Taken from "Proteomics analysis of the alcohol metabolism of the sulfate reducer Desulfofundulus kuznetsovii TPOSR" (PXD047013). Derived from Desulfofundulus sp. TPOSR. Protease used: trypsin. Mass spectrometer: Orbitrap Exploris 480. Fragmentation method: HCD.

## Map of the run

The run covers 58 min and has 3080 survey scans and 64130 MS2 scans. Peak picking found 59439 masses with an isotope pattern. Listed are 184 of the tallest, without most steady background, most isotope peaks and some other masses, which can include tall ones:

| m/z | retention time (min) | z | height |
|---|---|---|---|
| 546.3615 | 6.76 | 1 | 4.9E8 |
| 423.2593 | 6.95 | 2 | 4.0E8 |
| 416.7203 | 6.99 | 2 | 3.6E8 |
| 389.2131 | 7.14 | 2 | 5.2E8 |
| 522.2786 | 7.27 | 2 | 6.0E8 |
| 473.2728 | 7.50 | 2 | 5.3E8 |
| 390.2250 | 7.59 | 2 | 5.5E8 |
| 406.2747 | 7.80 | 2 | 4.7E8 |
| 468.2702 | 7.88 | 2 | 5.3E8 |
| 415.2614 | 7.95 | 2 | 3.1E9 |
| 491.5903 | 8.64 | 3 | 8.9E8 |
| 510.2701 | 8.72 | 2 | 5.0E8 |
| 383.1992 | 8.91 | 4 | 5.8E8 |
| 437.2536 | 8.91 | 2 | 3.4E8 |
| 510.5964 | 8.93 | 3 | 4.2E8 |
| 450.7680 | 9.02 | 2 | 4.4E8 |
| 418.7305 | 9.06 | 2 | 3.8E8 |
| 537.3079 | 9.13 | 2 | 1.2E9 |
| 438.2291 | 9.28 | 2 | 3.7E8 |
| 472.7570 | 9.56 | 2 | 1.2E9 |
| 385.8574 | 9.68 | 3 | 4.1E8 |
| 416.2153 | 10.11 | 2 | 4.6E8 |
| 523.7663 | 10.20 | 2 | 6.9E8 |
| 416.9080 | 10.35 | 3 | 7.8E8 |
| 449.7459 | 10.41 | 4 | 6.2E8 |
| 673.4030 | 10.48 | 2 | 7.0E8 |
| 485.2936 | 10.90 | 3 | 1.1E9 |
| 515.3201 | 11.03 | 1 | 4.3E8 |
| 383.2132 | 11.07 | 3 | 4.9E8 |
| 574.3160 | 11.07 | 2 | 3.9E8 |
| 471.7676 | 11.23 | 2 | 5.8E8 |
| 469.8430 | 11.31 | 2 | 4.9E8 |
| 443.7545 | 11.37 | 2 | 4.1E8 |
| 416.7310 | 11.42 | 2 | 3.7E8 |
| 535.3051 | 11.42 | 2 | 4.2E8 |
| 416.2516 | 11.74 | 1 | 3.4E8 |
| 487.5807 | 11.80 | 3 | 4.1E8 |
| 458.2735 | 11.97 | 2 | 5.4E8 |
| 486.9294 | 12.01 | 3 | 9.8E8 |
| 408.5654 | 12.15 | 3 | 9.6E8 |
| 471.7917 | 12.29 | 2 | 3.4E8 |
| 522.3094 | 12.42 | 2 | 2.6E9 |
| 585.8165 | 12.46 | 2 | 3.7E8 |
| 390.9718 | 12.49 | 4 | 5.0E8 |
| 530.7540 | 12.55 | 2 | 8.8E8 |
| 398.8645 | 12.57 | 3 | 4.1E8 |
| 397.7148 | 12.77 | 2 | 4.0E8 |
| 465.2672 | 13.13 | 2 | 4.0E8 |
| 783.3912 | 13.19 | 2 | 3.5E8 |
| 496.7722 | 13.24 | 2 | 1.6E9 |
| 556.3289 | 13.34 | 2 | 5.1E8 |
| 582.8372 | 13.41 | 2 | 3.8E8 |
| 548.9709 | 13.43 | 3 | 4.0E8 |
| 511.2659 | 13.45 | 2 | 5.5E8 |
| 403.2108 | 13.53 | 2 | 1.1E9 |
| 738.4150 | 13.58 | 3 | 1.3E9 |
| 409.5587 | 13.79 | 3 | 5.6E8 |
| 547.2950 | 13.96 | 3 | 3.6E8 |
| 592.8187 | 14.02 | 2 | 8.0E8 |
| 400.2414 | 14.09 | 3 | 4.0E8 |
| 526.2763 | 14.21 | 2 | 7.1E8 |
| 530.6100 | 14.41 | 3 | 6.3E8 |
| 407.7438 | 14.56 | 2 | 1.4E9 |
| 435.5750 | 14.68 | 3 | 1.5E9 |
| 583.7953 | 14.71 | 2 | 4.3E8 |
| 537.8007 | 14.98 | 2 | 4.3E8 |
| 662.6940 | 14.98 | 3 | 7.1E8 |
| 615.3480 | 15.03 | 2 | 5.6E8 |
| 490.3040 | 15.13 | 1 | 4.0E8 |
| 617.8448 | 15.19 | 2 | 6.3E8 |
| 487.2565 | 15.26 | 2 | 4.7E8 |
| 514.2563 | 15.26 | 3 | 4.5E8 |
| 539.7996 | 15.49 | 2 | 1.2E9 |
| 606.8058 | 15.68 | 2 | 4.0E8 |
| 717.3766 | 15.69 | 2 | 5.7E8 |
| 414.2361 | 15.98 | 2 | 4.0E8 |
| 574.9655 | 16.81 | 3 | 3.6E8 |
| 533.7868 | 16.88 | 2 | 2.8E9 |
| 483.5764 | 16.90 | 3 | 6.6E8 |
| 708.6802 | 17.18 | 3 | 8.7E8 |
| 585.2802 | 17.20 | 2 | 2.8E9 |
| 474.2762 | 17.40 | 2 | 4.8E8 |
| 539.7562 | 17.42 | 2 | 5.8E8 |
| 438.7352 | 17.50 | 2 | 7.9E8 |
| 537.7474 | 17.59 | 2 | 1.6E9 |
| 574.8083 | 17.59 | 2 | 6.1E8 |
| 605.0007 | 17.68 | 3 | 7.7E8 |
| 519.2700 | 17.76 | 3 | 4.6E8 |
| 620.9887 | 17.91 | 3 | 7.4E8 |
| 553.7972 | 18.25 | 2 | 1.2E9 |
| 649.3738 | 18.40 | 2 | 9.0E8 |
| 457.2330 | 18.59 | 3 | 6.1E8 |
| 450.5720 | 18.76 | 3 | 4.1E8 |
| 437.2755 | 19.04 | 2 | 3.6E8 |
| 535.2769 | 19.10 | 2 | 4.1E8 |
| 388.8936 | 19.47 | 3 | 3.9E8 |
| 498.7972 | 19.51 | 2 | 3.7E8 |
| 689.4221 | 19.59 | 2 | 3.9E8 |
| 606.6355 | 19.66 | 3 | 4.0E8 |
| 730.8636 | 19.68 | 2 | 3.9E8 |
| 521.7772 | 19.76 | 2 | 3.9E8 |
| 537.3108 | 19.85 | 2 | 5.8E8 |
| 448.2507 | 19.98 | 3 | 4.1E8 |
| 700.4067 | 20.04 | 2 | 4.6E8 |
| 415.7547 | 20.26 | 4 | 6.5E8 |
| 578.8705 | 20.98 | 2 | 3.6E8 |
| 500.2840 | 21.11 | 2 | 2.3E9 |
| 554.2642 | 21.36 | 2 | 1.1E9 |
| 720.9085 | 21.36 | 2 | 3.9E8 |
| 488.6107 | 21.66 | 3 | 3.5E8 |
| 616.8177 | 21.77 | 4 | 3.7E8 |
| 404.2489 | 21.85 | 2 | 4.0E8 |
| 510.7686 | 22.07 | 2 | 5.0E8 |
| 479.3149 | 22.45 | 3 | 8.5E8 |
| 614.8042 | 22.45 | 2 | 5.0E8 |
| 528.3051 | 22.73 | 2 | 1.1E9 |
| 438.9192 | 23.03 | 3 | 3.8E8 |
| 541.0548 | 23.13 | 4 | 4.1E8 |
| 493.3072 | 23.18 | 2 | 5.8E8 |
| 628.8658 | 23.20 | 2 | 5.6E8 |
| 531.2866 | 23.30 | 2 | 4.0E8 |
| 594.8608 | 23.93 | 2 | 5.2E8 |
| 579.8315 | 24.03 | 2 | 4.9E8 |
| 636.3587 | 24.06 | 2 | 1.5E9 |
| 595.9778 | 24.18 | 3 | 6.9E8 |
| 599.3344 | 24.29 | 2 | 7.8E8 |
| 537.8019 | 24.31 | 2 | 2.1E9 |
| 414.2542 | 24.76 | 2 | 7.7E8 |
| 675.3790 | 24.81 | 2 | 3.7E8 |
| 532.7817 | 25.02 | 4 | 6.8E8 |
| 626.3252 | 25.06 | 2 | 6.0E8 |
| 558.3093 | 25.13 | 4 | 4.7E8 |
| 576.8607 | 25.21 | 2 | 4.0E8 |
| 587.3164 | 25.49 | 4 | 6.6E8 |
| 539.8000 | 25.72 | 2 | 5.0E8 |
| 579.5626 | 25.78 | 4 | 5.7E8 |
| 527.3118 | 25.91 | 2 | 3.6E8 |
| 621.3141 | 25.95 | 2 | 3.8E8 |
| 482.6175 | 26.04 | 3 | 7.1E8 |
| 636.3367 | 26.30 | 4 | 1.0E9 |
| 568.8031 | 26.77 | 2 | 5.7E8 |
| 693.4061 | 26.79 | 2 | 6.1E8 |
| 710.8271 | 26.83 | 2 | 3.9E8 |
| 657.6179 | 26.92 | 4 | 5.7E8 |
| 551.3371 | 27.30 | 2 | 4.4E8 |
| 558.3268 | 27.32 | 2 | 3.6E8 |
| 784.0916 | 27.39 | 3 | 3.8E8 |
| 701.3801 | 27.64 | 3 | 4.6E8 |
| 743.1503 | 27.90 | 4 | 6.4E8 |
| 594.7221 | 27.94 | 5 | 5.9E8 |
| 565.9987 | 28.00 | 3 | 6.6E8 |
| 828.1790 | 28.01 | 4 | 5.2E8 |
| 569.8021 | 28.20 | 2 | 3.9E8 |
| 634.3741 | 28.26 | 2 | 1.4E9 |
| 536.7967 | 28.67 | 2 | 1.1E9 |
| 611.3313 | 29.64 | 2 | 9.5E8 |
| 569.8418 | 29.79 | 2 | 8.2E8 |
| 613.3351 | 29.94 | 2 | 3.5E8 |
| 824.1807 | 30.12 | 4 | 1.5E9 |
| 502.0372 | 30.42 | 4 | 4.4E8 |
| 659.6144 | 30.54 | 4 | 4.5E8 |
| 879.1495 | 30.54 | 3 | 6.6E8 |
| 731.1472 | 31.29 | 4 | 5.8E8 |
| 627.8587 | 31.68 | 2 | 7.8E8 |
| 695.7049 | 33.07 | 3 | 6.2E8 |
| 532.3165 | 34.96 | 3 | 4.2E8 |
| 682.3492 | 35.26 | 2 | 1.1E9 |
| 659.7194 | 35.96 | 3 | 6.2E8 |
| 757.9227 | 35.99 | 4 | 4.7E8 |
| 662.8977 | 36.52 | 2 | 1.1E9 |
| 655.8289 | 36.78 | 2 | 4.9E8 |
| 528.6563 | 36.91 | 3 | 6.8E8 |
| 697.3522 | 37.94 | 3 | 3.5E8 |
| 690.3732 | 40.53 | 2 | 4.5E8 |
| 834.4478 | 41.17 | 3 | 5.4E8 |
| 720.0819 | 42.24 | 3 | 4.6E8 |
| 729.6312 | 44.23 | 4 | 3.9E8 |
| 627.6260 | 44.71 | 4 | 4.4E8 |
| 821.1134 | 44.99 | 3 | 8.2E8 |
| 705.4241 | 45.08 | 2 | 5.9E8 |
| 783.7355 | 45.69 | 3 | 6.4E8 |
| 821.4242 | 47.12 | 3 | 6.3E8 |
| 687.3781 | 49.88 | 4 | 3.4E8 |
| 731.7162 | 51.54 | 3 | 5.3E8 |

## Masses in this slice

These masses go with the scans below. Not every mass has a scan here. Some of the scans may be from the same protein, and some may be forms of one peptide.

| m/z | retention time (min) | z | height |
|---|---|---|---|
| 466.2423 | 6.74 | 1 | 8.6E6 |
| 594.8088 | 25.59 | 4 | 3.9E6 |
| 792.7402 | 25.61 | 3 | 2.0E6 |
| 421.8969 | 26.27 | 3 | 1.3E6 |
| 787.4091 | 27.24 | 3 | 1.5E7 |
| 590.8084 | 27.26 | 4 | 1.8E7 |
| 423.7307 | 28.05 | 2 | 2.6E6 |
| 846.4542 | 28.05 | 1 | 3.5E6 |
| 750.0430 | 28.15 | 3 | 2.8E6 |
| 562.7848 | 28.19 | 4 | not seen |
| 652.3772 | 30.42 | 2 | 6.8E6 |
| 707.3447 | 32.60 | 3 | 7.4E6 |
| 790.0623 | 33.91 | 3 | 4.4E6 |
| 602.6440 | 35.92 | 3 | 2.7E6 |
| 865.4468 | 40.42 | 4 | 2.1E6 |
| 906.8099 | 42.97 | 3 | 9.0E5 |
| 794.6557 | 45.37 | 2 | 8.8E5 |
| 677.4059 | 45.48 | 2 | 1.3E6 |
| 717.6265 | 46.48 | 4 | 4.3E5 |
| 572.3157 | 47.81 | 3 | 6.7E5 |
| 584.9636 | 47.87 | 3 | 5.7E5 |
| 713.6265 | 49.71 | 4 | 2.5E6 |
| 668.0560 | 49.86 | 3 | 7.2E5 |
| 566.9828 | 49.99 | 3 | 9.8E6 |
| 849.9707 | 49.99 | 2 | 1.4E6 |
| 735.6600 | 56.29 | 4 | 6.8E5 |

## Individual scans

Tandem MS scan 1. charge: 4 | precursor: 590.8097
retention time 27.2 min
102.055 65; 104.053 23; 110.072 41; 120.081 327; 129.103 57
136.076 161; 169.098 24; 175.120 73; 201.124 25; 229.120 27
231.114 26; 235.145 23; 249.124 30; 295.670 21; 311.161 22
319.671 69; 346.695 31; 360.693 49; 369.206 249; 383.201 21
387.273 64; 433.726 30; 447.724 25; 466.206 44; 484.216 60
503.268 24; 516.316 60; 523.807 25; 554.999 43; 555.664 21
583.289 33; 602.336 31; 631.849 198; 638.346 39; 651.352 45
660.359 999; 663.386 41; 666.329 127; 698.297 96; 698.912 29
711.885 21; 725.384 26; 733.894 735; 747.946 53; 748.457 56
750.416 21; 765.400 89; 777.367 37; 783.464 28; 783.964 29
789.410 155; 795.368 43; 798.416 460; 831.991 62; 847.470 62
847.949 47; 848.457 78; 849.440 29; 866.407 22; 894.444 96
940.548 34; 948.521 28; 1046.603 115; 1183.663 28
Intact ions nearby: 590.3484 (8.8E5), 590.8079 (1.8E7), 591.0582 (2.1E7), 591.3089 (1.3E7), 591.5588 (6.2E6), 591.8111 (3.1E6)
Leading candidate: KKDMYVEFGGTRTPSFELVR
Assignment confidence: very strong, 99%
Protein: CO-methylating acetyl-CoA synthase (SAMN02745219_00980, A0A1M6DN89, Desulfofundulus thermosubterraneus)
Interpreted peaks: 102.055 -> imm(E) | 104.053 -> imm(M) | 120.081 -> imm(F) | 129.103 -> b2 2+ | 136.076 -> imm(Y) | 175.120 -> y1 | 201.124 -> int(VE-CO) | 229.120 -> int(VE) | 383.201 -> b6 2+ | 387.273 -> y3 | 447.724 -> b7 2+ | 503.268 -> b4 | 516.316 -> y4 | 631.849 -> y11 2+ | 651.352 -> y12-H2O 2+ | 660.359 -> y12 2+ | 663.386 -> y5 | 666.329 -> b5 | 725.384 -> y13-NH3 2+ | 733.894 -> y13 2+ | 750.416 -> y6 | 765.400 -> b6 | 789.410 -> y14-H2O 2+ | 798.416 -> y14 2+ | 847.470 -> y7 | 847.949 -> y15 2+ | 848.457 -> y15 2+ isotope | 894.444 -> b7 | 948.521 -> y8

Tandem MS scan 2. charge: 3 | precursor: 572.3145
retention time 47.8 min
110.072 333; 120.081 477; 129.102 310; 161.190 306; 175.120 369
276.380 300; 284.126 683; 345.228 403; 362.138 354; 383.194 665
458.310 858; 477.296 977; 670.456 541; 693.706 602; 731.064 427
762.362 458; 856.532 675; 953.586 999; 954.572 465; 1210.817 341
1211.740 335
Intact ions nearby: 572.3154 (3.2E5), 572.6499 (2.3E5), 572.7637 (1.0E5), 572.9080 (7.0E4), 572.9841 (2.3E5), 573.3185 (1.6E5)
Leading candidate: M(ox)VDWTIPGEVLILGR
Assignment confidence: very strong, 99%
Protein: CO-methylating acetyl-CoA synthase (SAMN02745219_00980, A0A1M6DN89, Desulfofundulus thermosubterraneus)
Interpreted peaks: 175.120 -> y1 | 284.126 -> int(PGE) | 345.228 -> y3 | 362.138 -> b3 | 383.194 -> int(PGEV) | 458.310 -> y4 | 477.296 -> y9 2+ | 670.456 -> y6 | 762.362 -> b6 | 856.532 -> y8 | 953.586 -> y9

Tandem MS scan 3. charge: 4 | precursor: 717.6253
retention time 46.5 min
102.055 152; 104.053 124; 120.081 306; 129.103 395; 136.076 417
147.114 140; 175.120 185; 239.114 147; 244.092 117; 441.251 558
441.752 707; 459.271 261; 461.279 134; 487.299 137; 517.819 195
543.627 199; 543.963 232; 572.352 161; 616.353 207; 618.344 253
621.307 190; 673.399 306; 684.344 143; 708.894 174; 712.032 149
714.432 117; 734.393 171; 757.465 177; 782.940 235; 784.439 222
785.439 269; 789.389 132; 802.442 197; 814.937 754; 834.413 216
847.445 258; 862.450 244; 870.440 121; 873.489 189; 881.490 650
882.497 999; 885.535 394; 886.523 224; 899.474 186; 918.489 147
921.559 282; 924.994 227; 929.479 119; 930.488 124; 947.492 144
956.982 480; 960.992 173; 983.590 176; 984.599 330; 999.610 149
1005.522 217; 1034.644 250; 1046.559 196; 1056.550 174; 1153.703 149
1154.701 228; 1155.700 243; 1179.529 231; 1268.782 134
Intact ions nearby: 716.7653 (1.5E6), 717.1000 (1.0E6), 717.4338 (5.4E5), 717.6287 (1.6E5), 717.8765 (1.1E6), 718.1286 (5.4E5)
Leading candidate: QIKDW(ox)FIYEPDLEKAIQLGM(ox)ELR
Assignment confidence: very weak, 35%
Not ruled out: other (moderate, 65%)
Protein: CO-methylating acetyl-CoA synthase (SAMN02745219_00980, A0A1M6DN89, Desulfofundulus thermosubterraneus), if the peptide is right
Interpreted peaks: 102.055 -> imm(E) | 104.053 -> imm(M) | 120.081 -> imm(F) | 136.076 -> imm(Y) | 175.120 -> y1 | 543.627 -> y14 3+ | 543.963 -> y14 3+ isotope | 621.307 -> y5 | 708.894 -> y12 2+ | 712.032 -> b17 3+ | 734.393 -> y6 | 782.940 -> y14-CH4SO 2+ | 814.937 -> y14 2+ | 834.413 -> b6 | 862.450 -> y7 | 870.440 -> y15-H2O 2+ | 929.479 -> b7-H2O | 930.488 -> b7-NH3 | 947.492 -> b7 | 960.992 -> y16 2+ | 1046.559 -> y9

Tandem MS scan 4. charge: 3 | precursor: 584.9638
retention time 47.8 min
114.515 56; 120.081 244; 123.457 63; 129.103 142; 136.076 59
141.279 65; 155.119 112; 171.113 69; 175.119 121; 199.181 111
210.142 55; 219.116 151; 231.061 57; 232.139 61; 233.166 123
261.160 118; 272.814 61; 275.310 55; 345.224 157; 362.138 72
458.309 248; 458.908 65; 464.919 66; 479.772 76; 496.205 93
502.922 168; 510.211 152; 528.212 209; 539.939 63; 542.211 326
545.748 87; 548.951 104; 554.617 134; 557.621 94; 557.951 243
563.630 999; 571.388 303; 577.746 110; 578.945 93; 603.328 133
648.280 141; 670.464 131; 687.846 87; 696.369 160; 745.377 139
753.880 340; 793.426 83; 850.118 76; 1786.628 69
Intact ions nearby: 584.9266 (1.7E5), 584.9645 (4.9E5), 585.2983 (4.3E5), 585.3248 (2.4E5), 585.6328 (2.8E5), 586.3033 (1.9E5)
Relative to scan 2, this peptide measures about 37.95 Da heavier. Shared peaks include scan 2's b3, y1, y3, y4 and y6.
Leading candidate: M(ox)VDWTIPGEVLILGR plus a calcium ion in place of two protons (+37.947 Da), site not determined
Assignment confidence: strong, 85%
Not ruled out: other (very weak, 15%)
Protein: CO-methylating acetyl-CoA synthase (SAMN02745219_00980, A0A1M6DN89, Desulfofundulus thermosubterraneus)
Interpreted peaks: 175.119 -> y1 | 219.116 -> a2 | 232.139 -> y2 | 345.224 -> y3 | 362.138 -> b3 | 458.309 -> y4 | 502.922 -> y13 3+ | 563.630 -> precursor-CH4SO 3+ | 571.388 -> y5 | 578.945 -> precursor-H2O 3+ | 603.328 -> y11 2+ | 670.464 -> y6 | 687.846 -> y12-NH3 2+ | 696.369 -> y12 2+ | 745.377 -> y13-NH3 2+ | 753.880 -> y13 2+

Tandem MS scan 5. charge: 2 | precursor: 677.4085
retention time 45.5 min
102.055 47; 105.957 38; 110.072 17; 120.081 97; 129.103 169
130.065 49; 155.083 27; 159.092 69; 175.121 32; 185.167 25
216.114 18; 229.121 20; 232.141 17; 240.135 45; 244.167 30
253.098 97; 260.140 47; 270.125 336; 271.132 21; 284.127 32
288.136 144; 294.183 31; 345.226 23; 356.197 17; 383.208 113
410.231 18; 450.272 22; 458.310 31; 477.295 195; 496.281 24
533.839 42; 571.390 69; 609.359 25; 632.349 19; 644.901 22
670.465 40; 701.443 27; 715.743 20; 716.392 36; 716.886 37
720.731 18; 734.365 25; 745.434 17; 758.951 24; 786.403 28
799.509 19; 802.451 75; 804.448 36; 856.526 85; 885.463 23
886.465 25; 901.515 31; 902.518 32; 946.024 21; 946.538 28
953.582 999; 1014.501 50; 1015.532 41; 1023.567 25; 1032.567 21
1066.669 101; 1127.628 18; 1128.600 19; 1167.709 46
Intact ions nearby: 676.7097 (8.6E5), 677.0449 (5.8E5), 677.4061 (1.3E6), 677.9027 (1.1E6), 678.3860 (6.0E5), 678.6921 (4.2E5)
Relative to scan 2, this peptide measures about 361.12 Da lighter. Recurring here: scan 2's y1, y3, y4, y6, y8, y9 and y9 2+.
Leading candidate: WTIPGEVLILGR
Assignment confidence: strong, 90%
Protein: CO-methylating acetyl-CoA synthase (SAMN02745219_00980, A0A1M6DN89, Desulfofundulus thermosubterraneus)
Interpreted peaks: 102.055 -> imm(E) | 155.083 -> int(PG) | 159.092 -> imm(W) | 175.121 -> y1 | 229.121 -> int(EV) | 232.141 -> y2 | 260.140 -> a2 | 270.125 -> b2-H2O | 284.127 -> int(PGE) | 288.136 -> b2 | 345.226 -> y3 | 383.208 -> b3-H2O | 458.310 -> y4 | 477.295 -> y9 2+ | 496.281 -> int(PGEVL) | 533.839 -> y10 2+ | 571.390 -> y5 | 670.465 -> y6 | 799.509 -> y7 | 856.526 -> y8 | 953.582 -> y9 | 1066.669 -> y10 | 1167.709 -> y11

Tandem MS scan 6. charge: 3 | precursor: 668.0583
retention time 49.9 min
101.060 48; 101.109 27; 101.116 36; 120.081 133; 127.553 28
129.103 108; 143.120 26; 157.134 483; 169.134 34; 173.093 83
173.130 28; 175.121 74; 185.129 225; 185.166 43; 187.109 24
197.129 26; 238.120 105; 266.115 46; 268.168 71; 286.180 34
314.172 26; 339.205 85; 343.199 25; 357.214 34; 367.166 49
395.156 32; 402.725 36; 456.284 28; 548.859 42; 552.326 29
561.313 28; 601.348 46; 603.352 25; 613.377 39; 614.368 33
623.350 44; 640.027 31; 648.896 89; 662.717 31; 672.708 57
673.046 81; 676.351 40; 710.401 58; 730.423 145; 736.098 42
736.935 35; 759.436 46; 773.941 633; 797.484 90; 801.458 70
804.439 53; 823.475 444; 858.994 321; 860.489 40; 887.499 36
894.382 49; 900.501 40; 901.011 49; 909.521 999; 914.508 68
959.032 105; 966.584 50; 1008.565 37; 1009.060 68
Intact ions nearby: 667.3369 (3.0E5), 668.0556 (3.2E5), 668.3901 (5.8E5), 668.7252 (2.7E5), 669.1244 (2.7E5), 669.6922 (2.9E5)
Leading candidate: AITAVSYAEILLNQAIRR
Assignment confidence: very strong, 99%
Protein: CO-methylating acetyl-CoA synthase (SAMN02745219_00980, A0A1M6DN89, Desulfofundulus thermosubterraneus)
Interpreted peaks: 157.134 -> a2 | 173.093 -> int(TA) | 175.121 -> y1 | 185.129 -> b2 | 187.109 -> int(VS) | 268.168 -> b3-H2O | 286.180 -> b3 | 314.172 -> int(AEI) | 339.205 -> b4-H2O | 357.214 -> b4 | 456.284 -> b5 | 548.859 -> y9 2+ | 613.377 -> y10 2+ | 648.896 -> y11 2+ | 730.423 -> y12 2+ | 773.941 -> y13 2+ | 823.475 -> y14 2+ | 858.994 -> y15 2+ | 900.501 -> y16-H2O 2+ | 901.011 -> y16-NH3 2+ | 909.521 -> y16 2+ | 914.508 -> b17 2+ | 966.584 -> y8-NH3

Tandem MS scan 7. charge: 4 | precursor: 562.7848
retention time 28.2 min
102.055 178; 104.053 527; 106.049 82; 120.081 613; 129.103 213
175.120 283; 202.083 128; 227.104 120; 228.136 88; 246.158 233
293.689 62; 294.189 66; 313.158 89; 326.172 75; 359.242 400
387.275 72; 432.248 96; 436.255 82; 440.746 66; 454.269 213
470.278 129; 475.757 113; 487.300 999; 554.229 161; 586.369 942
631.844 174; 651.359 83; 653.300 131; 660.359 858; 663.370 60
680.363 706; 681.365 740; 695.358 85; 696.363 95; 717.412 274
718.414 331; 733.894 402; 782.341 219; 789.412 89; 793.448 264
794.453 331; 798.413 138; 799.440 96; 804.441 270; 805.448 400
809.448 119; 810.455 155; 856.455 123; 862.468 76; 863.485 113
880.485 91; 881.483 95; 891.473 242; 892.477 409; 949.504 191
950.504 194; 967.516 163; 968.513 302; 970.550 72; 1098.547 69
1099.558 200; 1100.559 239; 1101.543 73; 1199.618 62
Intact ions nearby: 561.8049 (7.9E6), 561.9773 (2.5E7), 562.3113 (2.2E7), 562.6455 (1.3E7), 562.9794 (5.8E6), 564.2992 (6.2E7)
Compared with scan 1, the neutral mass is about 112.10 Da lighter. The peaks in common include scan 1's y1, y3, y11 2+, y12 2+, y13 2+ and y14 2+. Moved by the same mass: that scan's b5 to 554.229 (b4 here), b6 to 653.300 (b5 here), b7 to 782.341 (b6 here).
Leading candidate: KDM(ox)YVEFGGTRTPSFELVR
Assignment confidence: strong, 90%
Protein: CO-methylating acetyl-CoA synthase (SAMN02745219_00980, A0A1M6DN89, Desulfofundulus thermosubterraneus)
Interpreted peaks: 102.055 -> imm(E) | 104.053 -> imm(M) | 120.081 -> imm(F) | 175.120 -> y1 | 227.104 -> b2-NH3 | 387.275 -> y3 | 554.229 -> b4 | 631.844 -> y11 2+ | 651.359 -> y12-H2O 2+ | 653.300 -> b5 | 660.359 -> y12 2+ | 733.894 -> y13 2+ | 782.341 -> b6 | 789.412 -> y14-H2O 2+ | 798.413 -> y14 2+

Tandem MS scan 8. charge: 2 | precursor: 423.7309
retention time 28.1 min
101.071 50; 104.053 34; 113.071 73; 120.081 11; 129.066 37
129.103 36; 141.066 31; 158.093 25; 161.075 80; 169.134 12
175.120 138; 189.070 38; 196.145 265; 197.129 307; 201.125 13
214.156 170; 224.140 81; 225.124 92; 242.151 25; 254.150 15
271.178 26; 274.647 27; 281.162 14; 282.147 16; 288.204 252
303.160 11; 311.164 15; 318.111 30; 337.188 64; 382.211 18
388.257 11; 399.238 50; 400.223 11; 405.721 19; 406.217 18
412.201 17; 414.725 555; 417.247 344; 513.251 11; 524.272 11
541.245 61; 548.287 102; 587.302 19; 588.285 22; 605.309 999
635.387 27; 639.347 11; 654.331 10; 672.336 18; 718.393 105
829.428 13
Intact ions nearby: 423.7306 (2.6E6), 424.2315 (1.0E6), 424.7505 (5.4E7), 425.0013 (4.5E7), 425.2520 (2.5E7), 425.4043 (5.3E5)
Leading candidate: QLGMELR
Assignment confidence: very strong, 99%
Protein: CO-methylating acetyl-CoA synthase (SAMN02745219_00980, A0A1M6DN89, Desulfofundulus thermosubterraneus)
Interpreted peaks: 101.071 -> a1 | 104.053 -> imm(M) | 158.093 -> y1-NH3 | 161.075 -> int(GM-CO) | 175.120 -> y1 | 189.070 -> int(GM) | 214.156 -> a2 | 224.140 -> b2-H2O | 225.124 -> b2-NH3 | 242.151 -> b2 | 271.178 -> a3 | 274.647 -> y4 2+ | 281.162 -> b3-H2O | 282.147 -> b3-NH3 | 288.204 -> y2 | 303.160 -> y5 2+ | 318.111 -> int(GME) | 399.238 -> y3-H2O | 400.223 -> y3-NH3 | 412.201 -> b4-H2O | 414.725 -> precursor-H2O 2+ | 417.247 -> y3 | 541.245 -> b5-H2O | 548.287 -> y4 | 587.302 -> y5-H2O | 588.285 -> y5-NH3 | 605.309 -> y5 | 654.331 -> b6-H2O | 672.336 -> b6 | 718.393 -> y6

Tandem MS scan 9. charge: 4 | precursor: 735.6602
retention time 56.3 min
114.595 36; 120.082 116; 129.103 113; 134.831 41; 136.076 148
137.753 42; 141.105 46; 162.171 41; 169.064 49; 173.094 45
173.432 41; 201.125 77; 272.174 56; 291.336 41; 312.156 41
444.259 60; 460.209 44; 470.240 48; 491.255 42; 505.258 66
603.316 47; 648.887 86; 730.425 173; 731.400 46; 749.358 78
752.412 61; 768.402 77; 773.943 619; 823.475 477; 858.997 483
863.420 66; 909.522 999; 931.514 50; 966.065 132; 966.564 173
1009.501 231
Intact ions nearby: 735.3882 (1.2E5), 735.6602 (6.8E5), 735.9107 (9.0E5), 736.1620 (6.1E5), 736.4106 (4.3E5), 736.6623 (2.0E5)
Relative to scan 6, the neutral mass is about 937.46 Da heavier. Shared peaks include scan 6's y11 2+, y12 2+, y13 2+, y14 2+, y15 2+ and y16 2+.
Leading candidate: LFKEAYEGAITAVSYAEILLNQAIRR
Assignment confidence: strong, 90%
Protein: CO-methylating acetyl-CoA synthase (SAMN02745219_00980, A0A1M6DN89, Desulfofundulus thermosubterraneus)
Interpreted peaks: 120.082 -> imm(F) | 136.076 -> imm(Y) | 173.094 -> int(TA) | 505.258 -> b9 2+ | 603.316 -> b11-H2O 2+ | 648.887 -> y11 2+ | 730.425 -> y12 2+ | 731.400 -> precursor-NH3 4+ | 752.412 -> b6 | 773.943 -> y13 2+ | 823.475 -> y14 2+ | 858.997 -> y15 2+ | 863.420 -> b7-H2O | 909.522 -> y16 2+ | 966.065 -> y17 2+ | 966.564 -> y17 2+ isotope | 1009.501 -> b9

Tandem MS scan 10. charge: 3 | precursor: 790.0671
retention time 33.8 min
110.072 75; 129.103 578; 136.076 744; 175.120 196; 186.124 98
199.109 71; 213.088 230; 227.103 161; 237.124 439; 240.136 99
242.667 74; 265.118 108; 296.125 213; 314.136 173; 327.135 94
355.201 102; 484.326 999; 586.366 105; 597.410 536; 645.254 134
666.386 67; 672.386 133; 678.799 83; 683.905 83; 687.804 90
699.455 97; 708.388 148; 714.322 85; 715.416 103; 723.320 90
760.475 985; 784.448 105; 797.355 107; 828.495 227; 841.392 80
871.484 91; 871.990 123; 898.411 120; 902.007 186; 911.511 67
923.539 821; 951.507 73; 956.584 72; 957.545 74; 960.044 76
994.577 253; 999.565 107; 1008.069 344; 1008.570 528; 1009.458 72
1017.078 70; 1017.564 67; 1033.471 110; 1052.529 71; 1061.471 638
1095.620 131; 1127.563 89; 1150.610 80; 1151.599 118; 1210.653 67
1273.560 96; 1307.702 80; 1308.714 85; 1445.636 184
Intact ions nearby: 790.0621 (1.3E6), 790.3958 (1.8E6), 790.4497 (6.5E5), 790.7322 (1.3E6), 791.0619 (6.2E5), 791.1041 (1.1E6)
Leading candidate: TYGADHPVGYPDTAYYLPVIR
Assignment confidence: strong, 90%
Protein: a variant or close relative of CO-methylating acetyl-CoA synthase (SAMN02745219_00980, A0A1M6DN89, Desulfofundulus thermosubterraneus)
Interpreted peaks: 110.072 -> imm(H) | 136.076 -> imm(Y) | 175.120 -> y1 | 213.088 -> int(PD) | 237.124 -> a2 | 242.667 -> y4 2+ | 265.118 -> b2 | 296.125 -> int(PDT-H2O) | 314.136 -> int(PDT) | 327.135 -> int(YY) | 484.326 -> y4 | 597.410 -> y5 | 678.799 -> b13-H2O 2+ | 687.804 -> b13 2+ | 714.322 -> b14-H2O 2+ | 723.320 -> b14 2+ | 760.475 -> y6 | 841.392 -> b8 | 898.411 -> b9 | 923.539 -> y7 | 994.577 -> y8 | 1033.471 -> a10 | 1052.529 -> y19 2+ | 1061.471 -> b10 | 1095.620 -> y9 | 1210.653 -> y10 | 1273.560 -> b12 | 1307.702 -> y11 | 1308.714 -> y11 isotope | 1445.636 -> b14

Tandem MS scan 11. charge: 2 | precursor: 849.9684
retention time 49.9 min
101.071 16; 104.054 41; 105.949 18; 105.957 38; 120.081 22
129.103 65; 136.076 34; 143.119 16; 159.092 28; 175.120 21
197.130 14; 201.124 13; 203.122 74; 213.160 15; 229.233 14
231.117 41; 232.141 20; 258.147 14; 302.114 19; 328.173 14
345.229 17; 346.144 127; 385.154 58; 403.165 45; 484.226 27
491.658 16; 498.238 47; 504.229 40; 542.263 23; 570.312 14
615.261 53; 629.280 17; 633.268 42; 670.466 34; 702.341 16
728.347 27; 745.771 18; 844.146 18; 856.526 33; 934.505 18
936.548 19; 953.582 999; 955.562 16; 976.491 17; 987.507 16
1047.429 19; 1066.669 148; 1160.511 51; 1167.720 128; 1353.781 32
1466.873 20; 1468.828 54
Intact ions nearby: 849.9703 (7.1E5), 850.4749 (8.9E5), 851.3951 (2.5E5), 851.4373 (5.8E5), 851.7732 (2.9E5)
Relative to scan 2, the neutral mass is about 16.00 Da lighter. Recurring here: scan 2's y1, y3, y6, y8 and y9. Shifted by that mass: scan 2's b3 to 346.144.
Leading candidate: MVDWTIPGEVLILGR
Assignment confidence: very strong, 99%
Protein: CO-methylating acetyl-CoA synthase (SAMN02745219_00980, A0A1M6DN89, Desulfofundulus thermosubterraneus)
Interpreted peaks: 104.054 -> imm(M) | 159.092 -> imm(W) | 175.120 -> y1 | 203.122 -> a2 | 213.160 -> int(VL) | 231.117 -> b2 | 232.141 -> y2 | 302.114 -> int(DW) | 345.229 -> y3 | 346.144 -> b3 | 385.154 -> int(DWT-H2O) | 403.165 -> int(DWT) | 615.261 -> b5-H2O | 633.268 -> b5 | 670.466 -> y6 | 728.347 -> b6-H2O | 856.526 -> y8 | 936.548 -> y9-NH3 | 953.582 -> y9 | 1066.669 -> y10 | 1167.720 -> y11 | 1353.781 -> y12 | 1468.828 -> y13

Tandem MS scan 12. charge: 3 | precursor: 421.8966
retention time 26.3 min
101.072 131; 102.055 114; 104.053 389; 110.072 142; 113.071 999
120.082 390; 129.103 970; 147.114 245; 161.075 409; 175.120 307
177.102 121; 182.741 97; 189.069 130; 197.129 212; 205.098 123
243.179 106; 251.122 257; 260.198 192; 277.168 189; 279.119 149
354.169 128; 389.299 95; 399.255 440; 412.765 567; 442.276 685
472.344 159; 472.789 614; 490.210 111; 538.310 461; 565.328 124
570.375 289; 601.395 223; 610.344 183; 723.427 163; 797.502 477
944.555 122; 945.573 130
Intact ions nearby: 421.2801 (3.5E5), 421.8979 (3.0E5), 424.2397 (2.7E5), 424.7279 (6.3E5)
Leading candidate: GMMFGGIKPGLR
Assignment confidence: very strong, 99%
Protein: CO-methylating acetyl-CoA synthase (SAMN02745219_00980, A0A1M6DN89, Desulfofundulus thermosubterraneus)
Interpreted peaks: 104.053 -> imm(M) | 120.082 -> imm(F) | 161.075 -> a2 | 175.120 -> y1 | 177.102 -> int(FG-CO) | 189.069 -> b2 | 205.098 -> int(FG) | 251.122 -> int(MF-CO) | 279.119 -> int(MF) | 399.255 -> y8 2+ | 442.276 -> y4 | 472.789 -> y9 2+ | 538.310 -> y10 2+ | 570.375 -> y5 | 797.502 -> y8

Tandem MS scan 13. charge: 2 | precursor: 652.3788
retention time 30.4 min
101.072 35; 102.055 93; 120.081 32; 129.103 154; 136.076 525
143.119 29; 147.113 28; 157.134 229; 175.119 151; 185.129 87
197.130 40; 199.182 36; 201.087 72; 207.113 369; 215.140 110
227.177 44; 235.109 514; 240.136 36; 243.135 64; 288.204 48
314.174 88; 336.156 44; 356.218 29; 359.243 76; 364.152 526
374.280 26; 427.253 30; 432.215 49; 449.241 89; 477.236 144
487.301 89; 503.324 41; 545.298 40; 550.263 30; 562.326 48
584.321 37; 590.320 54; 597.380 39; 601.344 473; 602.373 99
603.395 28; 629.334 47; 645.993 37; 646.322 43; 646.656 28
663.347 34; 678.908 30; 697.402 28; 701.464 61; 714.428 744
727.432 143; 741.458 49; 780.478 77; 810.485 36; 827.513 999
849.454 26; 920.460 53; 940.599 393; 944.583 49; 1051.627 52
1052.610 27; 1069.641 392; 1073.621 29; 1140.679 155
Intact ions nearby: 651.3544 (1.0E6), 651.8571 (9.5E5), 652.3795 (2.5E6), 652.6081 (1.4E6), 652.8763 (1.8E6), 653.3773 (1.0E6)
Leading candidate: YAEILLNQAIR
Assignment confidence: very strong, 99%
Protein: CO-methylating acetyl-CoA synthase (SAMN02745219_00980, A0A1M6DN89, Desulfofundulus thermosubterraneus)
Interpreted peaks: 101.072 -> imm(Q) | 102.055 -> imm(E) | 136.076 -> imm(Y) | 157.134 -> int(AI-CO) | 175.119 -> y1 | 185.129 -> int(AI) | 199.182 -> int(IL-CO) | 201.087 -> int(AE) | 207.113 -> a2 | 215.140 -> int(EI-CO) | 227.177 -> int(IL) | 235.109 -> b2 | 243.135 -> int(EI) | 288.204 -> y2 | 314.174 -> int(AEI) | 336.156 -> a3 | 356.218 -> int(EIL) | 359.243 -> y3 | 364.152 -> b3 | 449.241 -> a4 | 477.236 -> b4 | 487.301 -> y4 | 562.326 -> y10-NH3 2+ | 584.321 -> y5-NH3 | 590.320 -> b5 | 601.344 -> y5 | 697.402 -> y6-NH3 | 714.428 -> y6 | 810.485 -> y7-NH3 | 827.513 -> y7 | 940.599 -> y8 | 1051.627 -> y9-H2O | 1052.610 -> y9-NH3 | 1069.641 -> y9 | 1140.679 -> y10

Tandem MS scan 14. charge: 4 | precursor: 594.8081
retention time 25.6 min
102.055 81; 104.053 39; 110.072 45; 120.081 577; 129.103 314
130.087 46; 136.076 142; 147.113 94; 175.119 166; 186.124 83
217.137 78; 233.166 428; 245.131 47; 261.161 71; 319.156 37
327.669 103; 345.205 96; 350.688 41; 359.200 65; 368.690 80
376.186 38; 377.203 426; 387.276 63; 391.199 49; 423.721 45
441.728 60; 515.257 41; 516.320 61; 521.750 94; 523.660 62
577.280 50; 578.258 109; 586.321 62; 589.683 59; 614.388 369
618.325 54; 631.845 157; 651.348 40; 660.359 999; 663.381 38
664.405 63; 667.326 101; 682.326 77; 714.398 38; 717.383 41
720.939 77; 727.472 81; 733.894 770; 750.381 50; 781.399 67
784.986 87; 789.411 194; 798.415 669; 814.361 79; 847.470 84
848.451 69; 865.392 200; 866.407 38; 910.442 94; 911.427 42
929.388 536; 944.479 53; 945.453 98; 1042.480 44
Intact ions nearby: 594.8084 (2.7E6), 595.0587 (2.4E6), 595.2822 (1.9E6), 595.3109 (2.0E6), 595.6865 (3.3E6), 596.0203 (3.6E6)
Against scan 1, this peptide measures about 15.99 Da heavier. Shared peaks include that scan's y3, y4, y5, y7, y11 2+, y12 2+, y13 2+ and y14 2+. Shifted by that mass, divided by the ion's charge: that scan's b5 to 682.326, b6 to 781.399, b6 2+ to 391.199, b7 to 910.442.
Leading candidate: KKDM(ox)YVEFGGTRTPSFELVR
Assignment confidence: very strong, 99%
Protein: CO-methylating acetyl-CoA synthase (SAMN02745219_00980, A0A1M6DN89, Desulfofundulus thermosubterraneus)
Interpreted peaks: 102.055 -> imm(E) | 104.053 -> imm(M) | 120.081 -> imm(F) | 129.103 -> b2 2+ | 136.076 -> imm(Y) | 175.119 -> y1 | 376.186 -> int(VEF) | 387.276 -> y3 | 391.199 -> b6 2+ | 516.320 -> y4 | 577.280 -> b10-H2O 2+ | 618.325 -> b5-CH4SO | 631.845 -> y11 2+ | 651.348 -> y12-H2O 2+ | 660.359 -> y12 2+ | 663.381 -> y5 | 682.326 -> b5 | 733.894 -> y13 2+ | 781.399 -> b6 | 789.411 -> y14-H2O 2+ | 798.415 -> y14 2+ | 847.470 -> y7 | 910.442 -> b7

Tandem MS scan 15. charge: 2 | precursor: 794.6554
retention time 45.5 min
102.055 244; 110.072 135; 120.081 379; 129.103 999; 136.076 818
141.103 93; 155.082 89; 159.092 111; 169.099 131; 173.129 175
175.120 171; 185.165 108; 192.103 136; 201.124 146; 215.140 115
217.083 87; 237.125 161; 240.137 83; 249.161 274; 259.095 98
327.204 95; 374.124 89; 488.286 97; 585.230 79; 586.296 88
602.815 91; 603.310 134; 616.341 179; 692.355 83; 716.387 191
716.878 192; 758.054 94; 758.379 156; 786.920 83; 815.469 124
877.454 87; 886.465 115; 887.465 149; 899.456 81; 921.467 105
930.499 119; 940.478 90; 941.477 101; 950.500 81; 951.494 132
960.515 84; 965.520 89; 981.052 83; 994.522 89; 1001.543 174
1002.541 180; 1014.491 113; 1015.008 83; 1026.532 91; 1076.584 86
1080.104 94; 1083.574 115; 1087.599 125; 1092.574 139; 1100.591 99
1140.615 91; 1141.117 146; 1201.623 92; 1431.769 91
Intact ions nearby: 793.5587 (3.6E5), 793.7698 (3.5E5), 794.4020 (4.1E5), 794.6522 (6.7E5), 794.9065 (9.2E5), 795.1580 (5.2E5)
Leading candidate: no confident match

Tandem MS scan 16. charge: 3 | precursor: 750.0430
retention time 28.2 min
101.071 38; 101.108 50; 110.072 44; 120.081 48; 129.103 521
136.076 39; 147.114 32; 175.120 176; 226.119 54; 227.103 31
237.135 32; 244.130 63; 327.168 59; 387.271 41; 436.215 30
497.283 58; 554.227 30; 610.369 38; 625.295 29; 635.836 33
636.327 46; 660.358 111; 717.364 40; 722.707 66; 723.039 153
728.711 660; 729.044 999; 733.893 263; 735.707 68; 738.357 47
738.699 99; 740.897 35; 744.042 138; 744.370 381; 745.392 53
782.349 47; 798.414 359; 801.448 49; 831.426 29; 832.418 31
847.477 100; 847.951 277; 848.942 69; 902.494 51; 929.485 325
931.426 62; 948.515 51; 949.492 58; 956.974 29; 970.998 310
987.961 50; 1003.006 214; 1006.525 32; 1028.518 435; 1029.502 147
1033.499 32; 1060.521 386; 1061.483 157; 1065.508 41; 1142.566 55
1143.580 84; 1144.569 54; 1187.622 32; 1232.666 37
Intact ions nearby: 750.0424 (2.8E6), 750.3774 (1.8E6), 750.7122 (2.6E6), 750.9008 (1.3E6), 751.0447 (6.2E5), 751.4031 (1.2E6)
Same neutral mass as scan 7, at another charge and at about the same time. Recurring here: scan 7's b4, b6, y1, y3, y12 2+, y13 2+ and y14 2+.
Leading candidate: KDM(ox)YVEFGGTRTPSFELVR
Assignment confidence: very strong, 99%
Protein: CO-methylating acetyl-CoA synthase (SAMN02745219_00980, A0A1M6DN89, Desulfofundulus thermosubterraneus)
Interpreted peaks: 101.108 -> a1 | 120.081 -> imm(F) | 136.076 -> imm(Y) | 175.120 -> y1 | 226.119 -> b2-H2O | 227.103 -> b2-NH3 | 244.130 -> b2 | 327.168 -> b3-CH4SO | 387.271 -> y3 | 554.227 -> b4 | 660.358 -> y12 2+ | 728.711 -> precursor-CH4SO 3+ | 729.044 -> precursor-CH4SO 3+ isotope | 733.893 -> y13 2+ | 744.042 -> precursor-H2O 3+ | 744.370 -> precursor-NH3 3+ | 782.349 -> b6 | 798.414 -> y14 2+ | 847.477 -> y7 | 847.951 -> y15 2+ | 929.485 -> y16 2+ | 931.426 -> b16 2+ | 948.515 -> y8 | 970.998 -> y17-CH4SO 2+ | 987.961 -> b17 2+ | 1003.006 -> y17 2+ | 1028.518 -> y18-CH4SO 2+ | 1060.521 -> y18 2+

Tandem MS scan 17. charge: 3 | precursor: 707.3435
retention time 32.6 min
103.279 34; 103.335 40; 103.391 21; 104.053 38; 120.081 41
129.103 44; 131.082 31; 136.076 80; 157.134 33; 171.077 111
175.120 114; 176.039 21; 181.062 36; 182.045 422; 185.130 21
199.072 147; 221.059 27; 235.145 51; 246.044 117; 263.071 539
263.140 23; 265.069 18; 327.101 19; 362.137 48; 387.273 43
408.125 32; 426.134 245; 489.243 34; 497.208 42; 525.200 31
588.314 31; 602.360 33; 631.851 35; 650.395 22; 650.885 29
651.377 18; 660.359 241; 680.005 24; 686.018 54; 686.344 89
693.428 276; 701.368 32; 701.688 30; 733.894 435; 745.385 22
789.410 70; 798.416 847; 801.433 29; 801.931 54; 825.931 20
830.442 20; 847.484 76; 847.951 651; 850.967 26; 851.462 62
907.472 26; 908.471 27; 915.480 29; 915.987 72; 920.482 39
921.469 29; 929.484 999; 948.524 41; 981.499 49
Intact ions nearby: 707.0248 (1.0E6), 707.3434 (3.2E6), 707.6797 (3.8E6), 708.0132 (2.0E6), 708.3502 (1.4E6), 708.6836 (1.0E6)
Against scan 16, this peptide measures about 128.10 Da lighter. Shared peaks include that scan's y1, y3, y8, y12 2+, y13 2+, y14 2+, y15 2+ and y16 2+. Shifted by that mass: that scan's b4 to 426.134 (b3 here).
Leading candidate: DM(ox)YVEFGGTRTPSFELVR
Assignment confidence: very strong, 99%
Protein: CO-methylating acetyl-CoA synthase (SAMN02745219_00980, A0A1M6DN89, Desulfofundulus thermosubterraneus)
Interpreted peaks: 104.053 -> imm(M) | 120.081 -> imm(F) | 136.076 -> imm(Y) | 175.120 -> y1 | 199.072 -> b2-CH4SO | 235.145 -> int(YV-CO) | 263.071 -> b2 | 263.140 -> int(YV) | 362.137 -> b3-CH4SO | 387.273 -> y3 | 408.125 -> b3-H2O | 426.134 -> b3 | 497.208 -> a4 | 525.200 -> b4 | 631.851 -> y11 2+ | 660.359 -> y12 2+ | 733.894 -> y13 2+ | 789.410 -> y14-H2O 2+ | 798.416 -> y14 2+ | 830.442 -> y7-NH3 | 847.951 -> y15 2+ | 920.482 -> y16-H2O 2+ | 929.484 -> y16 2+ | 948.524 -> y8

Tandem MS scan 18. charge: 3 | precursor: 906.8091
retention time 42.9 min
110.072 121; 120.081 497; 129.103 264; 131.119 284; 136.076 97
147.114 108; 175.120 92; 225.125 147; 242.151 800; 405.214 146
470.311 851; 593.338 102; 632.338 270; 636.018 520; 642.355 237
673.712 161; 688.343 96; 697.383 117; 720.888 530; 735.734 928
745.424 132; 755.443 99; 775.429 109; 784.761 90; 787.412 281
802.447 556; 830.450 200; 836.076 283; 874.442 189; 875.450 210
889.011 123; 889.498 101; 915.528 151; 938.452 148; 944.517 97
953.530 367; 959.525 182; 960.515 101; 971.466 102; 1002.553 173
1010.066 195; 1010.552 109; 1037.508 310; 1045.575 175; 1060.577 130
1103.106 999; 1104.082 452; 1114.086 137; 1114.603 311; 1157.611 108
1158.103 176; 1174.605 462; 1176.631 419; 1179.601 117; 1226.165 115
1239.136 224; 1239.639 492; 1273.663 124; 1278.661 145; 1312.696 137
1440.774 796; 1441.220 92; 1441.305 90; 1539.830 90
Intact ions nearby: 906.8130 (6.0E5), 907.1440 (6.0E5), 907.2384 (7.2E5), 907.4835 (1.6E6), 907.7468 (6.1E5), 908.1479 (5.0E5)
Leading candidate: LQYSPENPLHVPPWTGFIGDPVVR
Assignment confidence: very strong, 99%
Protein: CO-methylating acetyl-CoA synthase (SAMN02745219_00980, A0A1M6DN89, Desulfofundulus thermosubterraneus)
Interpreted peaks: 110.072 -> imm(H) | 120.081 -> imm(F) | 136.076 -> imm(Y) | 175.120 -> y1 | 225.125 -> b2-NH3 | 242.151 -> b2 | 405.214 -> b3 | 470.311 -> y4 | 642.355 -> y6 | 688.343 -> b12 2+ | 720.888 -> y13 2+ | 755.443 -> y7 | 830.450 -> y15-NH3 2+ | 959.525 -> y9 | 1060.577 -> y10 | 1114.086 -> y20 2+ | 1157.611 -> y21 2+ | 1158.103 -> y21 2+ isotope | 1179.601 -> b10 | 1239.136 -> y22 2+ | 1239.639 -> y22 2+ isotope | 1278.661 -> b11 | 1440.774 -> y13 | 1539.830 -> y14

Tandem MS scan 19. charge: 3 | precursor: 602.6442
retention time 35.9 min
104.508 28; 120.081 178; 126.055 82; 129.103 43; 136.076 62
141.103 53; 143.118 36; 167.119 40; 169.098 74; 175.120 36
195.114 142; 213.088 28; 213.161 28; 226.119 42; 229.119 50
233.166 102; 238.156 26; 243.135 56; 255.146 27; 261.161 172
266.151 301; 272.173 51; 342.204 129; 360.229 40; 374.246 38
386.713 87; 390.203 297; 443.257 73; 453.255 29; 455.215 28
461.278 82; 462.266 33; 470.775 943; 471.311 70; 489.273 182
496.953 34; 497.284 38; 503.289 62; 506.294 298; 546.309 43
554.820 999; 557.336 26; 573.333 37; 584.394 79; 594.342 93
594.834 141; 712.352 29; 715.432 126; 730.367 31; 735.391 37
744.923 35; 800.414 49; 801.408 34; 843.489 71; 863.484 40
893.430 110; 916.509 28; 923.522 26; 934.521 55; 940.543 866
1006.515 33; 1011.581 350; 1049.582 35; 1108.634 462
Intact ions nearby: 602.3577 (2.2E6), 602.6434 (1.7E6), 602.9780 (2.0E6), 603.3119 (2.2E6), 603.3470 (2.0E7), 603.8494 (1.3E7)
Leading candidate: unidentified

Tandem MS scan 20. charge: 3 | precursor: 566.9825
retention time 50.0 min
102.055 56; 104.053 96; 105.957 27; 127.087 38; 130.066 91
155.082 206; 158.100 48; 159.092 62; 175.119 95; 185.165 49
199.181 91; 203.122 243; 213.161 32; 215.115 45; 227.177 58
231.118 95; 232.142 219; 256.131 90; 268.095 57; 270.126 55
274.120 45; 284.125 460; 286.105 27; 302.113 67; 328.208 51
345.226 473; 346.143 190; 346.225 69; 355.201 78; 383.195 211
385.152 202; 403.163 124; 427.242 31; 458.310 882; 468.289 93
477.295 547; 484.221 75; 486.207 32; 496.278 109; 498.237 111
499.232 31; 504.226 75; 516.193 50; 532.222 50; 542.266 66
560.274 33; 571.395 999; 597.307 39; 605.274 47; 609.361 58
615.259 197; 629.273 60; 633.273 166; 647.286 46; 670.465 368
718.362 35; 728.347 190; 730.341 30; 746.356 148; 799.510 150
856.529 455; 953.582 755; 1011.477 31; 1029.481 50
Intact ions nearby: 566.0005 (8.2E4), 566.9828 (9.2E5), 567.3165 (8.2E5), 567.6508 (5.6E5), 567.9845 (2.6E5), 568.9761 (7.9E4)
The same neutral mass as scan 11, in a different charge state and at about the same time. Shared peaks include scan 11's b3, b5, y1, y2, y3, y6, y8 and y9.
Leading candidate: MVDWTIPGEVLILGR
Assignment confidence: very strong, 99%
Protein: CO-methylating acetyl-CoA synthase (SAMN02745219_00980, A0A1M6DN89, Desulfofundulus thermosubterraneus)
Interpreted peaks: 102.055 -> imm(E) | 104.053 -> imm(M) | 127.087 -> int(PG-CO) | 155.082 -> int(PG) | 159.092 -> imm(W) | 175.119 -> y1 | 185.165 -> int(VL-CO) | 199.181 -> int(LI-CO) | 203.122 -> a2 | 213.161 -> int(VL) | 215.115 -> y2-NH3 | 227.177 -> int(LI) | 231.118 -> b2 | 232.142 -> y2 | 274.120 -> int(DW-CO) | 284.125 -> int(PGE) | 302.113 -> int(DW) | 345.226 -> y3 | 346.143 -> b3 | 383.195 -> int(PGEV) | 385.152 -> int(DWT-H2O) | 403.163 -> int(DWT) | 458.310 -> y4 | 468.289 -> y9-H2O 2+ | 477.295 -> y9 2+ | 496.278 -> int(PGEVL) | 504.226 -> a4 | 532.222 -> b4 | 571.395 -> y5 | 605.274 -> a5 | 609.361 -> int(PGEVLI) | 615.259 -> b5-H2O | 633.273 -> b5 | 670.465 -> y6 | 718.362 -> a6 | 728.347 -> b6-H2O | 746.356 -> b6 | 799.510 -> y7 | 856.529 -> y8 | 953.582 -> y9 | 1029.481 -> b9

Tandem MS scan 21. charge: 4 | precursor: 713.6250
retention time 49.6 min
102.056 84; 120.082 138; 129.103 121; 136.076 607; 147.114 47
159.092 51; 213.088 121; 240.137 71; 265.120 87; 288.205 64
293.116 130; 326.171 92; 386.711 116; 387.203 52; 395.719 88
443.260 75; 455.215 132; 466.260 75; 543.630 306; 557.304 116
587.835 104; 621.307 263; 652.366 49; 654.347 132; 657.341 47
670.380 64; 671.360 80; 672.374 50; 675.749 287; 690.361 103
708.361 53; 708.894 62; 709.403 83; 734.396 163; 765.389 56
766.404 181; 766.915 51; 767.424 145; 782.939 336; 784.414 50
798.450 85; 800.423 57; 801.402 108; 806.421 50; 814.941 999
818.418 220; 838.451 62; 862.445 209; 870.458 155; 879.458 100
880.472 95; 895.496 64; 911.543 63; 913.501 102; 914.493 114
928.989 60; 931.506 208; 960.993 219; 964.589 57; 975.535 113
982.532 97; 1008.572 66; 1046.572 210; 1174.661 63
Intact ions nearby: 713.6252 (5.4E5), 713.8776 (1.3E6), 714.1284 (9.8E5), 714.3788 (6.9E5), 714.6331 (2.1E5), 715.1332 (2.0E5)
Leading candidate: QIKDWFIYEPDLEKAIQLGM(ox)ELR
Assignment confidence: very strong, 99%
Protein: CO-methylating acetyl-CoA synthase (SAMN02745219_00980, A0A1M6DN89, Desulfofundulus thermosubterraneus)
Interpreted peaks: 102.056 -> imm(E) | 120.082 -> imm(F) | 136.076 -> imm(Y) | 159.092 -> imm(W) | 213.088 -> int(PD) | 265.120 -> int(YE-CO) | 288.205 -> y2 | 293.116 -> int(YE) | 326.171 -> int(PDL) | 455.215 -> int(EPDL) | 466.260 -> b7 2+ | 543.630 -> y14 3+ | 557.304 -> y5-CH4SO | 587.835 -> y10 2+ | 621.307 -> y5 | 652.366 -> y11 2+ | 654.347 -> int(PDLEKA) | 671.360 -> b5 | 708.894 -> y12 2+ | 734.396 -> y6 | 766.404 -> y13 2+ | 782.939 -> y14-CH4SO 2+ | 798.450 -> y7-CH4SO | 800.423 -> b6-H2O | 801.402 -> b6-NH3 | 806.421 -> y14-NH3 2+ | 814.941 -> y14 2+ | 818.418 -> b6 | 862.445 -> y7 | 870.458 -> y15-H2O 2+ | 879.458 -> y15 2+ | 913.501 -> b7-H2O | 914.493 -> b7-NH3 | 928.989 -> y16-CH4SO 2+ | 931.506 -> b7 | 960.993 -> y16 2+ | 975.535 -> y8 | 1046.572 -> y9 | 1174.661 -> y10

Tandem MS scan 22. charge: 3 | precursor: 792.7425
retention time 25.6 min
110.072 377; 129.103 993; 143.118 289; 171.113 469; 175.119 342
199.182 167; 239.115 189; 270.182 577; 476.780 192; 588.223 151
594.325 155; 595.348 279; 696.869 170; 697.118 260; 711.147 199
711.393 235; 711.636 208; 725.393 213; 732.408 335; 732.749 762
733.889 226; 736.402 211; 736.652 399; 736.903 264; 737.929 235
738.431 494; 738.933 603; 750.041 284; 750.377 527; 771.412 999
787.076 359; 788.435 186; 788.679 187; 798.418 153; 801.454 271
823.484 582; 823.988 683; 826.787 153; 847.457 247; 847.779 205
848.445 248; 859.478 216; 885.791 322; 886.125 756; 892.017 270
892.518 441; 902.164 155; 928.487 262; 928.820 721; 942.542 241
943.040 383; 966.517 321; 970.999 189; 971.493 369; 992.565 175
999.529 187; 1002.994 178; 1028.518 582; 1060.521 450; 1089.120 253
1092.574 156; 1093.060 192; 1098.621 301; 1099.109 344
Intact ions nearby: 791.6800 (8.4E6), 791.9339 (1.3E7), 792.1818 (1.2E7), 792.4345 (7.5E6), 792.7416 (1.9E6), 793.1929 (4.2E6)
The same neutral mass as scan 14, in a different charge state and at about the same time. The peaks in common include scan 14's b2 2+, y1, y7, y13 2+ and y14 2+.
Leading candidate: KKDM(ox)YVEFGGTRTPSFELVR
Assignment confidence: strong, 90%
Protein: CO-methylating acetyl-CoA synthase (SAMN02745219_00980, A0A1M6DN89, Desulfofundulus thermosubterraneus)
Interpreted peaks: 129.103 -> b2 2+ | 175.119 -> y1 | 594.325 -> y10-H2O 2+ | 732.408 -> y6-H2O | 733.889 -> y13 2+ | 750.041 -> y19 3+ | 750.377 -> y19 3+ isotope | 771.412 -> precursor-CH4SO 3+ | 787.076 -> precursor-NH3 3+ | 798.418 -> y14 2+ | 847.457 -> y7 | 970.999 -> y17-CH4SO 2+ | 971.493 -> y17-CH4SO 2+ isotope | 1002.994 -> y17 2+ | 1028.518 -> y18-CH4SO 2+ | 1060.521 -> y18 2+

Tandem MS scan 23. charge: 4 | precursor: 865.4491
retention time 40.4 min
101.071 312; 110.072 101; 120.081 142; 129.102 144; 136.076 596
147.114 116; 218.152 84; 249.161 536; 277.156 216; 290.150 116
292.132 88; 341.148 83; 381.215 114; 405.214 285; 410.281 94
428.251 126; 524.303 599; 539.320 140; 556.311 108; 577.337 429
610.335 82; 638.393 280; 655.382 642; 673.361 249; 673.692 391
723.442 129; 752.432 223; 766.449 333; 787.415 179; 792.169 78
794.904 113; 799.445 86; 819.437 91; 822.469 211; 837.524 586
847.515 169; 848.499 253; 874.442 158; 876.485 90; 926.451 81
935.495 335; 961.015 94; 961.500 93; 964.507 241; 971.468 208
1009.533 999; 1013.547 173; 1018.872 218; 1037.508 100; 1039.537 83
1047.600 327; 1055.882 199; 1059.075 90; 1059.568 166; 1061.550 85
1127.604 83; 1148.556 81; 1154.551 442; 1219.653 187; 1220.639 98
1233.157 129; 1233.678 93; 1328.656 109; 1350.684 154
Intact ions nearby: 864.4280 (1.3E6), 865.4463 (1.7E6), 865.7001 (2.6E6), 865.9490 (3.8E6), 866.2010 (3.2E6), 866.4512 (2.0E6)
Leading candidate: YLQYSPENPLHVPPWTGFIGDPVVRQYGTK
Assignment confidence: strong, 90%
Protein: CO-methylating acetyl-CoA synthase (SAMN02745219_00980, A0A1M6DN89, Desulfofundulus thermosubterraneus)
Interpreted peaks: 101.071 -> imm(Q) | 110.072 -> imm(H) | 120.081 -> imm(F) | 129.102 -> y1-H2O | 136.076 -> imm(Y) | 147.114 -> y1 | 249.161 -> a2 | 277.156 -> b2 | 290.150 -> y5-NH3 2+ | 292.132 -> int(QY) | 341.148 -> int(PEN) | 405.214 -> b3 | 524.303 -> y9 2+ | 610.335 -> y11 2+ | 673.361 -> y18 3+ | 673.692 -> y18 3+ isotope | 819.437 -> y15 2+ | 935.495 -> y25 3+ | 961.015 -> y17 2+ | 964.507 -> y26 3+ | 1009.533 -> y18 2+ | 1018.872 -> y27 3+ | 1047.600 -> y9 | 1059.075 -> y19 2+ | 1059.568 -> y19 2+ isotope | 1061.550 -> y28 3+ | 1127.604 -> y20 2+ | 1219.653 -> y11

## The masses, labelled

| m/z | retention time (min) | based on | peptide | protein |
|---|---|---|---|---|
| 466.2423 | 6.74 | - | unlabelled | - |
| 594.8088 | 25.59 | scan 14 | KKDM(ox)YVEFGGTRTPSFELVR | CO-methylating acetyl-CoA synthase (A0A1M6DN89) |
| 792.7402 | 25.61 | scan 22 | KKDM(ox)YVEFGGTRTPSFELVR | CO-methylating acetyl-CoA synthase (A0A1M6DN89) |
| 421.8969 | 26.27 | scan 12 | GMMFGGIKPGLR | CO-methylating acetyl-CoA synthase (A0A1M6DN89) |
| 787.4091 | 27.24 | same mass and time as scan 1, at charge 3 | KKDMYVEFGGTRTPSFELVR | CO-methylating acetyl-CoA synthase (A0A1M6DN89) |
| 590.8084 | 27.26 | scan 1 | KKDMYVEFGGTRTPSFELVR | CO-methylating acetyl-CoA synthase (A0A1M6DN89) |
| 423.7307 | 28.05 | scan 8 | QLGMELR | CO-methylating acetyl-CoA synthase (A0A1M6DN89) |
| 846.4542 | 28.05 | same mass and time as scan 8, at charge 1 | QLGMELR | CO-methylating acetyl-CoA synthase (A0A1M6DN89) |
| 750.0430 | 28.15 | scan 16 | KDM(ox)YVEFGGTRTPSFELVR | CO-methylating acetyl-CoA synthase (A0A1M6DN89) |
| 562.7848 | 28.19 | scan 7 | KDM(ox)YVEFGGTRTPSFELVR | CO-methylating acetyl-CoA synthase (A0A1M6DN89) |
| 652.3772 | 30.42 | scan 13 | YAEILLNQAIR | CO-methylating acetyl-CoA synthase (A0A1M6DN89) |
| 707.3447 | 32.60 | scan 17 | DM(ox)YVEFGGTRTPSFELVR | CO-methylating acetyl-CoA synthase (A0A1M6DN89) |
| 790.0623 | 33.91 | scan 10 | TYGADHPVGYPDTAYYLPVIR | a variant or close relative of CO-methylating acetyl-CoA synthase (A0A1M6DN89) |
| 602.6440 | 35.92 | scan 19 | unlabelled | - |
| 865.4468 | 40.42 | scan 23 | YLQYSPENPLHVPPWTGFIGDPVVRQYGTK | CO-methylating acetyl-CoA synthase (A0A1M6DN89) |
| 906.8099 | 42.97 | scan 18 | LQYSPENPLHVPPWTGFIGDPVVR | CO-methylating acetyl-CoA synthase (A0A1M6DN89) |
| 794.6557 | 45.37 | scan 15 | unlabelled | - |
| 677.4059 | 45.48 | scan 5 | WTIPGEVLILGR | CO-methylating acetyl-CoA synthase (A0A1M6DN89) |
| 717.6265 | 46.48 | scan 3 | QIKDW(ox)FIYEPDLEKAIQLGM(ox)ELR (only a guess) | CO-methylating acetyl-CoA synthase (A0A1M6DN89), if the peptide is right |
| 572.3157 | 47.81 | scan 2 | M(ox)VDWTIPGEVLILGR | CO-methylating acetyl-CoA synthase (A0A1M6DN89) |
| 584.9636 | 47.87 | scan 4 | M(ox)VDWTIPGEVLILGR with a calcium ion in place of two protons (+37.947 Da) (unlocalised) | CO-methylating acetyl-CoA synthase (A0A1M6DN89) |
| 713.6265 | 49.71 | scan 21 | QIKDWFIYEPDLEKAIQLGM(ox)ELR | CO-methylating acetyl-CoA synthase (A0A1M6DN89) |
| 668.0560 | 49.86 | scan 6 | AITAVSYAEILLNQAIRR | CO-methylating acetyl-CoA synthase (A0A1M6DN89) |
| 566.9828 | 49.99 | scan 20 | MVDWTIPGEVLILGR | CO-methylating acetyl-CoA synthase (A0A1M6DN89) |
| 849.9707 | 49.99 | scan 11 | MVDWTIPGEVLILGR | CO-methylating acetyl-CoA synthase (A0A1M6DN89) |
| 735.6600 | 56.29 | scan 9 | LFKEAYEGAITAVSYAEILLNQAIRR | CO-methylating acetyl-CoA synthase (A0A1M6DN89) |

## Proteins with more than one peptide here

- Scans 1, 2, 4, 5, 6, 7, 8, 9, 10, 11, 12, 13, 14, 16, 17, 18, 20, 21, 22 and 23: 14 peptides of CO-methylating acetyl-CoA synthase (SAMN02745219_00980, A0A1M6DN89, Desulfofundulus thermosubterraneus) or of its close relatives. Scan 3 may belong here too.